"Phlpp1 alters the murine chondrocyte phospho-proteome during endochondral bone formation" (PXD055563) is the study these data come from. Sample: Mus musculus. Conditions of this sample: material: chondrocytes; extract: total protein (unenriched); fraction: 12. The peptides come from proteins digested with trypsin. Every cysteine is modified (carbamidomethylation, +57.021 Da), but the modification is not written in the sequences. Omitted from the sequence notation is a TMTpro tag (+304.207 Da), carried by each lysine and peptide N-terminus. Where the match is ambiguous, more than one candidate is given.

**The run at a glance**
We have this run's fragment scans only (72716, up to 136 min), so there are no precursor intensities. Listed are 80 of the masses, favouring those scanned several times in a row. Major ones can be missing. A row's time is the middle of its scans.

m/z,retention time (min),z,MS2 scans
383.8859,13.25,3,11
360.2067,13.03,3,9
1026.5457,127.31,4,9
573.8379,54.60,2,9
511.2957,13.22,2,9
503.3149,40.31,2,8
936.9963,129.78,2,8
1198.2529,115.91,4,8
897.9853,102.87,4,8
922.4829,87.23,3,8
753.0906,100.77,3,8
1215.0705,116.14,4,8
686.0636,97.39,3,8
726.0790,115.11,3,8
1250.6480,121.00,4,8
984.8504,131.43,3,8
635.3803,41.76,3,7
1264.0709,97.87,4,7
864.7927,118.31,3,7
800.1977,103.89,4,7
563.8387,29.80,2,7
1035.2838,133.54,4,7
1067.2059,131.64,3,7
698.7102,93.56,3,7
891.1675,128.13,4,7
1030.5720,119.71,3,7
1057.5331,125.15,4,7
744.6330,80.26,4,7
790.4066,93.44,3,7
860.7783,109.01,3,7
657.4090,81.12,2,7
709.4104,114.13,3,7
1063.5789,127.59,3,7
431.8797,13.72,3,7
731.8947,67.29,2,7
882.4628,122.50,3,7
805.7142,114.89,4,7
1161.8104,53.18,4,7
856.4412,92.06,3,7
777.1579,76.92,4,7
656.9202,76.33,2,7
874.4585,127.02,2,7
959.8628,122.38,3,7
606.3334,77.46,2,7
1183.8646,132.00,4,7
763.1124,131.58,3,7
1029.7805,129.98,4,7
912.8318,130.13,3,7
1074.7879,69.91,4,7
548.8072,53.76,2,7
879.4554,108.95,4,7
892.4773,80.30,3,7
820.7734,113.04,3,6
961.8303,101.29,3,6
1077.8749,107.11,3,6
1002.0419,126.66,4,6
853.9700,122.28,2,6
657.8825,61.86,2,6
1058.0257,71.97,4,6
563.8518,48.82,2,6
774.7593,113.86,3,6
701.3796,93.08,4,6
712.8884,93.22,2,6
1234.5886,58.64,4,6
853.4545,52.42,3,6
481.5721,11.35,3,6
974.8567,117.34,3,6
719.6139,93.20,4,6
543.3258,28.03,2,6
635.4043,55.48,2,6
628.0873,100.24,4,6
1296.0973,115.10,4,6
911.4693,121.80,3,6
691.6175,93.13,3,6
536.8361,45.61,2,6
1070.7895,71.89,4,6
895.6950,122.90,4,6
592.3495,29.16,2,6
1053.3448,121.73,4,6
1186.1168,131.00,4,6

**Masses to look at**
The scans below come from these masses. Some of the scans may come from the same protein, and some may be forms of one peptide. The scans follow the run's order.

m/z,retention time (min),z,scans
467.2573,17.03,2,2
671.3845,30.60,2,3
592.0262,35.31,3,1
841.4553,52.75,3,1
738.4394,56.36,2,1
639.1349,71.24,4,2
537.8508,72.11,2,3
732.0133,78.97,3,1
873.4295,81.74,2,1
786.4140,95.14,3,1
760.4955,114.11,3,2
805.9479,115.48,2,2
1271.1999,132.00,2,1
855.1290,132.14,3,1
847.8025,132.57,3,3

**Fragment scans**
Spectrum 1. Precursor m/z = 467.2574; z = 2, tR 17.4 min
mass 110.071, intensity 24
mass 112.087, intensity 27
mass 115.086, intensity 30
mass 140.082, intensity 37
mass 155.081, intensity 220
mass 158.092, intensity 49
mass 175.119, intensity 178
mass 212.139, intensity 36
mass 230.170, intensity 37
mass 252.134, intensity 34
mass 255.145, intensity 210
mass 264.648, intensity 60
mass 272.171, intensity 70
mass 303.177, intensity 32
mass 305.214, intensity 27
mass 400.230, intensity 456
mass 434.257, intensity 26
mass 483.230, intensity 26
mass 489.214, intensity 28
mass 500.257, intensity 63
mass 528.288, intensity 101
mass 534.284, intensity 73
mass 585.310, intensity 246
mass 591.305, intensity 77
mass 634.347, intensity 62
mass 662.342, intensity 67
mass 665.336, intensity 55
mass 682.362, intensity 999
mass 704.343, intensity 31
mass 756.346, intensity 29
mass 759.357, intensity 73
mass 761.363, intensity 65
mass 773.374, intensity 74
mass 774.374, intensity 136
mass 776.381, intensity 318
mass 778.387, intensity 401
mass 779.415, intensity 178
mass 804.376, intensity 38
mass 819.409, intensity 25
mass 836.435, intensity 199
Sequence: GGDGAPR (confidence 0.95)
Source protein: Serine/threonine-protein kinase A-Raf (Araf, P04627)
What each peak is: 175.119 y1; 272.171 y2; 400.230 y4; 534.284 b3; 591.305 b4; 662.342 b5; 158.092 y1-NH3; 255.145 y2-NH3; 634.347 a5; 112.087 imm(R-NH3); 305.214 intact tag

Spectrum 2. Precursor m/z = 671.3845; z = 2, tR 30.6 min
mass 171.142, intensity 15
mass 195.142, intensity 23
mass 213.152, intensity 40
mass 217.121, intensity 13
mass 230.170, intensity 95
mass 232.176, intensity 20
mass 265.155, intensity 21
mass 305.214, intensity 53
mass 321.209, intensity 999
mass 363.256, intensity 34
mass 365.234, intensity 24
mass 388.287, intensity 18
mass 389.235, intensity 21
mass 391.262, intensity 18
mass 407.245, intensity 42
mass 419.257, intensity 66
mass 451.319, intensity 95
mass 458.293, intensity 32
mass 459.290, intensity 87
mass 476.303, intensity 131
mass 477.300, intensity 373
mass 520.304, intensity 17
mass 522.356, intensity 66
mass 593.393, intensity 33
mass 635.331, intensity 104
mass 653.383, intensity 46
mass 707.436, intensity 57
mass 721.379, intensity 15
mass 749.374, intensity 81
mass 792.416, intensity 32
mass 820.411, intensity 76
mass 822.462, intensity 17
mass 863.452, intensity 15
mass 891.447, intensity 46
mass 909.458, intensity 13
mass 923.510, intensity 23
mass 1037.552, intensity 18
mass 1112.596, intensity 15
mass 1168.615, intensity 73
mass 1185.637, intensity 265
Sequence: NTDNAAK (confidence 0.99)
Source protein: RNA transcription, translation and transport factor protein (RTRAF, Q9CQE8)
What each peak is: 451.319 y1; 522.356 y2; 593.393 y3; 707.436 y4; 822.462 y5; 923.510 y6; 419.257 b1; 520.304 b2; 635.331 b3; 749.374 b4; 820.411 b5; 891.447 b6; 391.262 a1; 721.379 a4; 792.416 a5; 863.452 a6; 305.214 intact tag

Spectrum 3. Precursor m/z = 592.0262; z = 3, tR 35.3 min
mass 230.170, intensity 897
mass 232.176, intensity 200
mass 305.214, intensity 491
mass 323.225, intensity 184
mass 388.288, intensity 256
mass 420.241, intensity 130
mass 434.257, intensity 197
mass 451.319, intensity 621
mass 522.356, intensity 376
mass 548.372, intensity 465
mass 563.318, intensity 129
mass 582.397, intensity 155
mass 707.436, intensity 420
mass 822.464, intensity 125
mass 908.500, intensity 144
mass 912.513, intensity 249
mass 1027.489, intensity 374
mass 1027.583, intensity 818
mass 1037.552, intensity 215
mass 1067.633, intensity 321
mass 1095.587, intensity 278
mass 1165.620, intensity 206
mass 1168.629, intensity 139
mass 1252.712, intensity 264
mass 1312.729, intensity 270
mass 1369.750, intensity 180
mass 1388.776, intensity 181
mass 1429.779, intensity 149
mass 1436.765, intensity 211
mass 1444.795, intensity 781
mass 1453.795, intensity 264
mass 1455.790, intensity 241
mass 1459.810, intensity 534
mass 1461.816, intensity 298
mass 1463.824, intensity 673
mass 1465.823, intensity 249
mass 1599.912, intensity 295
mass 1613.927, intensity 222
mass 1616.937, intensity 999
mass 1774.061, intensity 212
Relative to scan 2, this peptide measures about 432.30 Da heavier. Shared peaks include scan 2's y1, y2, y4 and y5. Moved by the same mass: that scan's b3 to 1067.633 (b4 here), b5 to 1252.712 (b6 here).
Sequence: KNTDNAAK (confidence 0.99)
Source protein: RNA transcription, translation and transport factor protein (RTRAF, Q9CQE8)
What each peak is: 451.319 y1; 522.356 y2; 707.436 y4; 822.464 y5; 1037.552 y7; 1067.633 b4; 1252.712 b6; 1774.061 p; 305.214 intact tag

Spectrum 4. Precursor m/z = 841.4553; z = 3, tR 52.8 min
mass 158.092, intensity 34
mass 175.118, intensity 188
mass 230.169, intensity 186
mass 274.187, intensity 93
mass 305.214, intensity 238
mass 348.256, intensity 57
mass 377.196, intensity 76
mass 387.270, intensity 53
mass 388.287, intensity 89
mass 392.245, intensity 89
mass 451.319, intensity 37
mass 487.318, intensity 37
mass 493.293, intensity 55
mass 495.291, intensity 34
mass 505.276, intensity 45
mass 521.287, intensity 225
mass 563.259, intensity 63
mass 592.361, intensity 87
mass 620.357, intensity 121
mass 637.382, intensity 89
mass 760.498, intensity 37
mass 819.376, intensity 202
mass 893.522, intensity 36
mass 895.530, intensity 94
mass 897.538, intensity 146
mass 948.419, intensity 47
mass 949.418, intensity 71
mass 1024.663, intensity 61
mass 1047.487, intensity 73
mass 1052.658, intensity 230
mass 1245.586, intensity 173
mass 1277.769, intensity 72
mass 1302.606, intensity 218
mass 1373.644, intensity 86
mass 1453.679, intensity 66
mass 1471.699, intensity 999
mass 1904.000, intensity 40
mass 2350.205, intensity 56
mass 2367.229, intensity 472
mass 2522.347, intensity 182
Sequence: SEVKPAGPTVEQQGEMAR (confidence 0.99)
Source protein: Delta-1-pyrroline-5-carboxylate synthase (Aldh18a1, Q9Z110)
What each peak is: 175.118 y1; 377.196 y3; 563.259 y5; 819.376 y7; 948.419 y8; 1047.487 y9; 1245.586 y11; 1302.606 y12; 1373.644 y13; 392.245 b1; 521.287 b2; 620.357 b3; 1052.658 b4; 1277.769 b7; 158.092 y1-NH3; 1453.679 y14-NH3; 493.293 a2; 592.361 a3; 1024.663 a4; 2522.347 p; 305.214 intact tag

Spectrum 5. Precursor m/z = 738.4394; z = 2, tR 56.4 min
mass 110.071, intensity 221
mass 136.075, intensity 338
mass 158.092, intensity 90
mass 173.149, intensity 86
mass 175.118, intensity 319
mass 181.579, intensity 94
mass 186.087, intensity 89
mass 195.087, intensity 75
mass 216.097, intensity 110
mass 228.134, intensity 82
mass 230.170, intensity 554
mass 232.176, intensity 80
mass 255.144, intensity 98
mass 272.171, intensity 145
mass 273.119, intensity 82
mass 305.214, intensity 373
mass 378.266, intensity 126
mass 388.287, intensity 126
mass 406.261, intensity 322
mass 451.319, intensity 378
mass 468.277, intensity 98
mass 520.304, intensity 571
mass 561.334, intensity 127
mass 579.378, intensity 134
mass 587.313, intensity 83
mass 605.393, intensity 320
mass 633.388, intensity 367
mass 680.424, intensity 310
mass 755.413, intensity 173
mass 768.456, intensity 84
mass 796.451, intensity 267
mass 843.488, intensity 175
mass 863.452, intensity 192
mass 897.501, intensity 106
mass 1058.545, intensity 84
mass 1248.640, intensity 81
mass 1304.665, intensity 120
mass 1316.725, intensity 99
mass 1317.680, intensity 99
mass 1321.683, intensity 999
Sequence: TNIYTQK (confidence 0.99)
Source protein: STING ER exit protein (Steep1, Q8VDP2)
What each peak is: 451.319 y1; 579.378 y2; 680.424 y3; 843.488 y4; 406.261 b1; 520.304 b2; 633.388 b3; 796.451 b4; 897.501 b5; 378.266 a1; 605.393 a3; 768.456 a4; 228.134 internal NI; 136.075 imm(Y); 305.214 intact tag

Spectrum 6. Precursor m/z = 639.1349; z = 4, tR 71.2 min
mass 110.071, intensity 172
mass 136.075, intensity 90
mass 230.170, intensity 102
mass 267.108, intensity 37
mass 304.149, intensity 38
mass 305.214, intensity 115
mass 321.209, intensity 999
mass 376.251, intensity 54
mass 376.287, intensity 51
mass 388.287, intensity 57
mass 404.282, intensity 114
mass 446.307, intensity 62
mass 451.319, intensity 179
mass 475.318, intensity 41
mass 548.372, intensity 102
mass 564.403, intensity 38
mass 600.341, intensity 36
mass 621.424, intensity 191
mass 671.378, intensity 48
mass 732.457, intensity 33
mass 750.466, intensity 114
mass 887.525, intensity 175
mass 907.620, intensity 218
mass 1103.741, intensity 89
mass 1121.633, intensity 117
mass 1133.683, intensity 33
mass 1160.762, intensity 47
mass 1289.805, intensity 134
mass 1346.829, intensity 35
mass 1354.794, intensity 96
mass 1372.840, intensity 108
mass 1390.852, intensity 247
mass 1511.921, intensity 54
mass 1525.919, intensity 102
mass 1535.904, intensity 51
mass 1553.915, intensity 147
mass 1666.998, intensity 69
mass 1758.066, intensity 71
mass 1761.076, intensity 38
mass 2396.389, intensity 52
Sequence: AVKPVGETYIHEGLK (confidence 0.99)
Source protein: Anthrax toxin receptor 2 (Antxr2, Q6DFX2)
What each peak is: 451.319 y1; 564.403 y2; 621.424 y3; 750.466 y4; 887.525 y5; 376.251 b1; 475.318 b2; 907.620 b3; 1103.741 b5; 1160.762 b6; 1289.805 b7; 1390.852 b8; 1553.915 b9; 1666.998 b10; 732.457 y4-H2O; 1372.840 b8-H2O; 1535.904 b9-H2O; 1525.919 a9; 267.108 internal HE; 110.071 imm(H); 136.075 imm(Y); 305.214 intact tag

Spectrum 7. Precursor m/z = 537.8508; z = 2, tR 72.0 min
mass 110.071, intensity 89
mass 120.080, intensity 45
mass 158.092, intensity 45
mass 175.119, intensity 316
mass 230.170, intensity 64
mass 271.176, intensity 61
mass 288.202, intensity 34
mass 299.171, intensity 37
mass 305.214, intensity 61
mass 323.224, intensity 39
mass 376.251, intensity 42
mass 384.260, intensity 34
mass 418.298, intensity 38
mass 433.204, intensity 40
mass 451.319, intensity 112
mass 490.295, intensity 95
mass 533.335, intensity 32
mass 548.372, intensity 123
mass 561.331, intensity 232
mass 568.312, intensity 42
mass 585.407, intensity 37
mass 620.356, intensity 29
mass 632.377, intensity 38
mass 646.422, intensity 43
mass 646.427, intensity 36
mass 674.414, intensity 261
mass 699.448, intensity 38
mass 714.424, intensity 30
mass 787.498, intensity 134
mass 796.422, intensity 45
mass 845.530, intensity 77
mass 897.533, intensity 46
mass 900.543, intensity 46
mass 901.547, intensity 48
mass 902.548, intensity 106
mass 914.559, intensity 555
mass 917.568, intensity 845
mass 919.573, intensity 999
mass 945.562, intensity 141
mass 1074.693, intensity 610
Sequence: ANALLIR (confidence 0.90) / ANAIIIR (confidence 0.05)
Leucine and isoleucine cannot be told apart here.
Source protein: Guanine nucleotide-binding protein subunit alpha-11 (Gna11, P21278) (or a close relative)
What each peak is (first sequence): 175.119 y1; 288.202 y2; 585.407 y5; 699.448 y6; 376.251 b1; 490.295 b2; 561.331 b3; 674.414 b4; 787.498 b5; 158.092 y1-NH3; 271.176 y2-NH3; 384.260 y3-NH3; 533.335 a3; 646.422 a4; 1074.693 p; 299.171 internal NAL; 305.214 intact tag

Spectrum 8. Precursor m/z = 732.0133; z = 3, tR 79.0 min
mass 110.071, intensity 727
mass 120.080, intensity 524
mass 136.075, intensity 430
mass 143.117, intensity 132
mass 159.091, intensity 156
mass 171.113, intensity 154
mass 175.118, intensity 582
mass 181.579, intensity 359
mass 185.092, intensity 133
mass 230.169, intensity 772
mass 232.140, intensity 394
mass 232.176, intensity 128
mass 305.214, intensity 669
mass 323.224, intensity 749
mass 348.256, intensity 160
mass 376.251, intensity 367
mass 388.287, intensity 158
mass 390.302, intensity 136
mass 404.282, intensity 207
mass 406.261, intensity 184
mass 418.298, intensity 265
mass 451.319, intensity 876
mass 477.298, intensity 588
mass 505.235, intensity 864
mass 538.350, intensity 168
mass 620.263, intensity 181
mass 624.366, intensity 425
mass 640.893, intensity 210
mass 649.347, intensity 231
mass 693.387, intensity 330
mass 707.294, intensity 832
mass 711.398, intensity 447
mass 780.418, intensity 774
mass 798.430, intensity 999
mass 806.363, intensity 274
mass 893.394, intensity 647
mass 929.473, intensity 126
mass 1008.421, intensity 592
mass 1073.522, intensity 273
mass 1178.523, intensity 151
Sequence: ATFSSMSGLDSVSDSGEGR (confidence 0.99)
Source protein: LIM domain only 7 (Lmo7, A0AAQ4VMW3)
What each peak is: 175.118 y1; 232.140 y2; 505.235 y5; 620.263 y6; 707.294 y7; 806.363 y8; 893.394 y9; 1008.421 y10; 1178.523 y12; 376.251 b1; 477.298 b2; 624.366 b3; 711.398 b4; 798.430 b5; 929.473 b6; 1073.522 b8; 693.387 b4-H2O; 780.418 b5-H2O; 348.256 a1; 143.117 internal GL-CO; 171.113 internal GL; 120.080 imm(F); 305.214 intact tag

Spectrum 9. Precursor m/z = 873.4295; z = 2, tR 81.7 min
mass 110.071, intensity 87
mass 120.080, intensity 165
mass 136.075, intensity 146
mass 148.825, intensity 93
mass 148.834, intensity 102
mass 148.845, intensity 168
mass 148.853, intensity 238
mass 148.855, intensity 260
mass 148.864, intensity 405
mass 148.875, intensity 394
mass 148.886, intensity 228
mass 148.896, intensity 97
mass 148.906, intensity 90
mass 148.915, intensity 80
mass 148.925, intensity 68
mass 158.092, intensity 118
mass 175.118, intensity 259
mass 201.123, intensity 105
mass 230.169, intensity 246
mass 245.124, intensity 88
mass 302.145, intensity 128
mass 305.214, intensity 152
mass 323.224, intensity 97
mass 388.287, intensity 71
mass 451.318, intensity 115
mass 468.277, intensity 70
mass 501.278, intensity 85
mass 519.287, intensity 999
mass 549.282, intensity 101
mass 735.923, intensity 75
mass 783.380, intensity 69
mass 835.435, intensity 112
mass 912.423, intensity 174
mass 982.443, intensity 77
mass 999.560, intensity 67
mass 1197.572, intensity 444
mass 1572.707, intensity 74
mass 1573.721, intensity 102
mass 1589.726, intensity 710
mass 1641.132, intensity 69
Sequence: EDSFESLDSLGSR (confidence 0.85) / another sequence or form (confidence 0.15)
Source protein: LIM domain only 7 (Lmo7, A0AAQ4VMW3)
What each peak is: 175.118 y1; 519.287 y5; 1197.572 y11; 549.282 b2; 783.380 b4; 912.423 b5; 158.092 y1-NH3; 245.124 y2-NH3; 302.145 y3-NH3; 501.278 y5-H2O; 120.080 imm(F); 305.214 intact tag

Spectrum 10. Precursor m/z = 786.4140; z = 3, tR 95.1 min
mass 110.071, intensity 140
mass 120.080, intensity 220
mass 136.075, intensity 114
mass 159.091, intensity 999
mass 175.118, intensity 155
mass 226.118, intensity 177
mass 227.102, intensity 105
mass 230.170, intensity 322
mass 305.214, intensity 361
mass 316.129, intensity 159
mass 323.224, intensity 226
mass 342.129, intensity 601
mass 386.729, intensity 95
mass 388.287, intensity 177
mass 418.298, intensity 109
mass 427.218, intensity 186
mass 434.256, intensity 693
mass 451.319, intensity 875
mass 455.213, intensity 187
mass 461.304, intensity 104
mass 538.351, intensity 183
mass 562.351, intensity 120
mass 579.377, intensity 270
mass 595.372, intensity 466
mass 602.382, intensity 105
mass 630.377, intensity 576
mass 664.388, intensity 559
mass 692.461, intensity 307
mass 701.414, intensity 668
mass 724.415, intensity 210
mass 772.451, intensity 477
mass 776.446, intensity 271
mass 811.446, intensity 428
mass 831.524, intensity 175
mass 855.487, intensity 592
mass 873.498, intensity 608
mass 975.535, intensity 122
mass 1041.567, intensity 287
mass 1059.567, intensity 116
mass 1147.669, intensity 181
Sequence: EPVAATWEATWSEGSK (confidence 0.99)
Source protein: LIM domain only 7 (Lmo7, A0AAQ4VMW3)
What each peak is: 451.319 y1; 538.351 y2; 595.372 y3; 724.415 y4; 811.446 y5; 434.256 b1; 630.377 b3; 701.414 b4; 772.451 b5; 873.498 b6; 1059.567 b7; 855.487 b6-H2O; 1041.567 b7-H2O; 602.382 a3; 316.129 internal WE; 159.091 imm(W); 305.214 intact tag

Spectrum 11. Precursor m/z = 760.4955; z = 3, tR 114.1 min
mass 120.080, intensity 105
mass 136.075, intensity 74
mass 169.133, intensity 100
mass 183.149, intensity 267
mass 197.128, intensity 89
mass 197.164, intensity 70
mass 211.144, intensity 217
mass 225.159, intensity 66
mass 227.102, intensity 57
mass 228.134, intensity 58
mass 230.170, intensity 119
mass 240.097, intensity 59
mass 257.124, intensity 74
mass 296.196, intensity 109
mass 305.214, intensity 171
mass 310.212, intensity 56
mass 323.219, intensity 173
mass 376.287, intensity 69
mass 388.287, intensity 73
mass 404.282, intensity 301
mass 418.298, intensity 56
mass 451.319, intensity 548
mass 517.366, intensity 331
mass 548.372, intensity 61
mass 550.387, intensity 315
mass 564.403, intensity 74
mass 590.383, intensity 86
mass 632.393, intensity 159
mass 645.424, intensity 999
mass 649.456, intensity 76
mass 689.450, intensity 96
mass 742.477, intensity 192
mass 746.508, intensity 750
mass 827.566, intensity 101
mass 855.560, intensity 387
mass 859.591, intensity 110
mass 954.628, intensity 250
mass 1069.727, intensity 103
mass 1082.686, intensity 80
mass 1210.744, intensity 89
Sequence: VIQPLVQQPILPVVK (confidence 0.99)
Source protein: RNA-binding protein 26 (Rbm26, Q6NZN0)
What each peak is: 451.319 y1; 550.387 y2; 649.456 y3; 746.508 y4; 859.591 y5; 1069.727 y7; 404.282 b1; 517.366 b2; 645.424 b3; 742.477 b4; 855.560 b5; 954.628 b6; 1082.686 b7; 1210.744 b8; 376.287 a1; 827.566 a5; 169.133 internal PV-CO; 183.149 internal PL-CO; 197.128 internal PV; 211.144 internal PL; 228.134 internal VQ; 257.124 internal QQ; 296.196 internal PVV; 310.212 internal PLV; 305.214 intact tag

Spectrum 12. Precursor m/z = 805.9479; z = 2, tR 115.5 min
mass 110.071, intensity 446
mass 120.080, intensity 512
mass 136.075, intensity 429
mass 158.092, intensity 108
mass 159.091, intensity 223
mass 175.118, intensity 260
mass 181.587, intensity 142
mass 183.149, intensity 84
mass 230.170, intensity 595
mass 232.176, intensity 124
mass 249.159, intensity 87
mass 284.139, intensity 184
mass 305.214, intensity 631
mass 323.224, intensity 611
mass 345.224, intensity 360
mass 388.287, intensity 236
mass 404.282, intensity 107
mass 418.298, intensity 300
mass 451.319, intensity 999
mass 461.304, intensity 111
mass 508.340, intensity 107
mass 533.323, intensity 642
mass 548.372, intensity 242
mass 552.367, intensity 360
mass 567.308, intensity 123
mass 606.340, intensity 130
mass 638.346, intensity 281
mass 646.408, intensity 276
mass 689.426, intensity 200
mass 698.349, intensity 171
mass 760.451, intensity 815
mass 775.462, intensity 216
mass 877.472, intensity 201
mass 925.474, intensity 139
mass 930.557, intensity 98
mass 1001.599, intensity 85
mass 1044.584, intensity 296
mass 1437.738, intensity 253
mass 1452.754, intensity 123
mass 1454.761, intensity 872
Sequence: FDMVQLIDVAR (confidence 0.99)
Source protein: Serine/threonine-protein kinase A-Raf (Araf, P04627)
What each peak is: 175.118 y1; 345.224 y3; 1044.584 y9; 567.308 b2; 698.349 b3; 925.474 b5; 158.092 y1-NH3; 120.080 imm(F); 305.214 intact tag

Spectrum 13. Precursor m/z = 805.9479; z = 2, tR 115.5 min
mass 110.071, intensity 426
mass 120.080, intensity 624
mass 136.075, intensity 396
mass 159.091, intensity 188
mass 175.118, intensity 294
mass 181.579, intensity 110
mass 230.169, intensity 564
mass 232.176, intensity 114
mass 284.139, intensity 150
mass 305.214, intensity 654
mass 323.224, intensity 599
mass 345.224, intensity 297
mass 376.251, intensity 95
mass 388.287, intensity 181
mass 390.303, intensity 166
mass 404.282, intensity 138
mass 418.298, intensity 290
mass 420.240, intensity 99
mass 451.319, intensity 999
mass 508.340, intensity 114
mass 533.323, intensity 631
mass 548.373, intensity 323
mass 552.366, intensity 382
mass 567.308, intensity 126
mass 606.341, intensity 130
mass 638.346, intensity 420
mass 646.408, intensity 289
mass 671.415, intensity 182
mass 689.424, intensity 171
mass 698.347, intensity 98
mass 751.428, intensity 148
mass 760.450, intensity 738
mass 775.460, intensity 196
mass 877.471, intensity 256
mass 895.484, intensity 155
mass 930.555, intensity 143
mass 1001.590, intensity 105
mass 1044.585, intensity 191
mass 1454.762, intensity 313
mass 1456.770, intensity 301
The same precursor as scan 12 and at about the same time. The peaks in common include that scan's b2, b3, y1, y3 and y9.
Sequence: FDMVQLIDVAR (confidence 0.90)
Source protein: Serine/threonine-protein kinase A-Raf (Araf, P04627)
What each peak is: 175.118 y1; 345.224 y3; 1044.585 y9; 567.308 b2; 698.347 b3; 120.080 imm(F); 305.214 intact tag

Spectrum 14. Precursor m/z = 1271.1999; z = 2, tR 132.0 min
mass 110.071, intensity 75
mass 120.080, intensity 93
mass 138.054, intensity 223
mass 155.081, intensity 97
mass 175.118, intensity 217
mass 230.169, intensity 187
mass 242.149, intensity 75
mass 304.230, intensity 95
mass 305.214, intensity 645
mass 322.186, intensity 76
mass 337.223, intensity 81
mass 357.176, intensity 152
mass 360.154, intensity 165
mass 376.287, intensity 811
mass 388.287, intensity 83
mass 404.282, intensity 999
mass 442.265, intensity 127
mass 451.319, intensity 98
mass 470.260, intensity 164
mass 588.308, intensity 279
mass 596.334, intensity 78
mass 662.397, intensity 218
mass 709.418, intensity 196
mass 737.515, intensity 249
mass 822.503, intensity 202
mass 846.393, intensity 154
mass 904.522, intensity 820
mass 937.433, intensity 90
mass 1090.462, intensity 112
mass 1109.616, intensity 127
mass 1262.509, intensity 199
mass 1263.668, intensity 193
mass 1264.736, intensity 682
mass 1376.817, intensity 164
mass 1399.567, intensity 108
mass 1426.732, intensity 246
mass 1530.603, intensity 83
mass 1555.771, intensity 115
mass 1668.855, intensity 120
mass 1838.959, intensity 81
Sequence: VPTTGIIEYPFDLENIIFR (confidence 0.99)
Source protein: Guanine nucleotide-binding protein subunit alpha-11 (Gna11, P21278) (or a close relative)
What each peak is: 175.118 y1; 322.186 y2; 662.397 y5; 904.522 y7; 1263.668 y10; 1426.732 y11; 1555.771 y12; 1668.855 y13; 1838.959 y15; 404.282 b1; 376.287 a1; 357.176 internal LEN; 360.154 internal PFD; 470.260 internal LENI; 120.080 imm(F); 305.214 intact tag

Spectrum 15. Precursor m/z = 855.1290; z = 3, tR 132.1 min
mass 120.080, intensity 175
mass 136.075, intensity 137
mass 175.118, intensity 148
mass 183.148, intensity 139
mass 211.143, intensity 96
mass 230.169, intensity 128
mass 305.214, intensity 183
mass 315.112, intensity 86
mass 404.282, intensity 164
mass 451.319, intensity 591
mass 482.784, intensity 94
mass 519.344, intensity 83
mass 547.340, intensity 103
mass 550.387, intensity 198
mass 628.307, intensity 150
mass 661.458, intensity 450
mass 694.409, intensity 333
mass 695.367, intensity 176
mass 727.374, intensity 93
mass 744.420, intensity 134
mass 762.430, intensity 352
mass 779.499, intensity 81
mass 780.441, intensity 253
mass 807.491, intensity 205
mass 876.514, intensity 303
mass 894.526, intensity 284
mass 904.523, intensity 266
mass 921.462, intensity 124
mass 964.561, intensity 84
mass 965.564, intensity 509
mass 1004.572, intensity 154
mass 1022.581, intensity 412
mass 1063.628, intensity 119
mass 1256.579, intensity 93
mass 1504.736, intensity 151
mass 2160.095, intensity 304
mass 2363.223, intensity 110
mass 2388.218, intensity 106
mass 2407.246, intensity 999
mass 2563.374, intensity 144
Sequence: VPTTGIIEYPFDLENIIFR + a sodium ion in place of a proton (+21.982 Da) (site open) (confidence 0.25) / another sequence or form (confidence 0.75)
Source protein: Guanine nucleotide-binding protein subunit alpha-11 (Gna11, P21278) (or a close relative), if the peptide is right
What each peak is: 175.118 y1; 904.523 y7; 2160.095 y18; 404.282 b1; 2563.374 p; 120.080 imm(F); 136.075 imm(Y); 305.214 intact tag

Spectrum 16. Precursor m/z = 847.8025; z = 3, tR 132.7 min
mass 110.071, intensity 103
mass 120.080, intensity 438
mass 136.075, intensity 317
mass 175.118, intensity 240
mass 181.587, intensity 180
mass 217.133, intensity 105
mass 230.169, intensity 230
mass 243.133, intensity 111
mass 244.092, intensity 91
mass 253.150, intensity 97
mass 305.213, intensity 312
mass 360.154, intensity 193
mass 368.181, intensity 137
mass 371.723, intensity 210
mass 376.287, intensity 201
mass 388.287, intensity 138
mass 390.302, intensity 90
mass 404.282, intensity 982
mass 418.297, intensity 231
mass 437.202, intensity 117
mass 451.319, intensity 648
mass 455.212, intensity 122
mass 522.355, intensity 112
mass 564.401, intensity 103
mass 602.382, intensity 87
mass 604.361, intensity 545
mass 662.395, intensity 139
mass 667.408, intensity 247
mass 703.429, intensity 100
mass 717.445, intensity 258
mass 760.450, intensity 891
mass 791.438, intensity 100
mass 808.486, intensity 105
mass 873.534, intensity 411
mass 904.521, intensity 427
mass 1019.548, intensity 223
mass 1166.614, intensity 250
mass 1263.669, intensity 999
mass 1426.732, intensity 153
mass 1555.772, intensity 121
The same neutral mass as scan 14, at another charge. Shared peaks include scan 14's b1, y1, y5, y7, y10, y11 and y12.
Sequence: VPTTGIIEYPFDLENIIFR (confidence 0.99)
Source protein: Guanine nucleotide-binding protein subunit alpha-11 (Gna11, P21278) (or a close relative)
What each peak is: 175.118 y1; 662.395 y5; 791.438 y6; 904.521 y7; 1019.548 y8; 1166.614 y9; 1263.669 y10; 1426.732 y11; 1555.772 y12; 404.282 b1; 602.382 b3; 703.429 b4; 760.450 b5; 873.534 b6; 376.287 a1; 243.133 internal IE; 244.092 internal EN; 360.154 internal PFD; 120.080 imm(F); 136.075 imm(Y); 305.213 intact tag

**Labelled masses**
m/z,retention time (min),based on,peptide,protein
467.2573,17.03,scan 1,GGDGAPR,Araf
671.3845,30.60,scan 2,NTDNAAK,RTRAF
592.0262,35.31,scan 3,KNTDNAAK,RTRAF
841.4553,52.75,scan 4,SEVKPAGPTVEQQGEMAR,Aldh18a1
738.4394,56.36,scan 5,TNIYTQK,Steep1
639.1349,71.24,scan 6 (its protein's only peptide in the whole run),AVKPVGETYIHEGLK,Antxr2 (rests on one peptide)
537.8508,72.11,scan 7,ANALLIR,Gna11 (or a close relative)
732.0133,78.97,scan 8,ATFSSMSGLDSVSDSGEGR,Lmo7
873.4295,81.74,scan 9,EDSFESLDSLGSR,Lmo7
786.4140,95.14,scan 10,EPVAATWEATWSEGSK,Lmo7
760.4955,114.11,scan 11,VIQPLVQQPILPVVK,Rbm26
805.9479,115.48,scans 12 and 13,FDMVQLIDVAR,Araf
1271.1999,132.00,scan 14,VPTTGIIEYPFDLENIIFR,Gna11 (or a close relative)
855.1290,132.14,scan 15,"VPTTGIIEYPFDLENIIFR and a sodium ion in place of a proton (+21.982 Da), position not fixed by the fragments (only a guess)","Gna11 (or a close relative), if the peptide is right"
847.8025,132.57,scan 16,VPTTGIIEYPFDLENIIFR,Gna11 (or a close relative)

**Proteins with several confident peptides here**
- Scans 1, 12 and 13: 2 peptides of Serine/threonine-protein kinase A-Raf (Araf, P04627). These scans cover residues 247-253 and 399-409 of its 604 residues.
- Scans 2 and 3: 2 peptides of RNA transcription, translation and transport factor protein (RTRAF, Q9CQE8). These scans cover residues 108-115 of its 244 residues.
- Scans 7, 14 and 16: 2 peptides of Guanine nucleotide-binding protein subunit alpha-11 (Gna11, P21278). These scans cover residues 108-114 and 184-202 of its 359 residues. Each could also come from a close relative. Scan 15 may belong here too.
- Scans 8, 9 and 10: 3 peptides of LIM domain only 7 (Lmo7, A0AAQ4VMW3). These scans cover residues 192-204, 1000-1018 and 1301-1316 of its 1713 residues.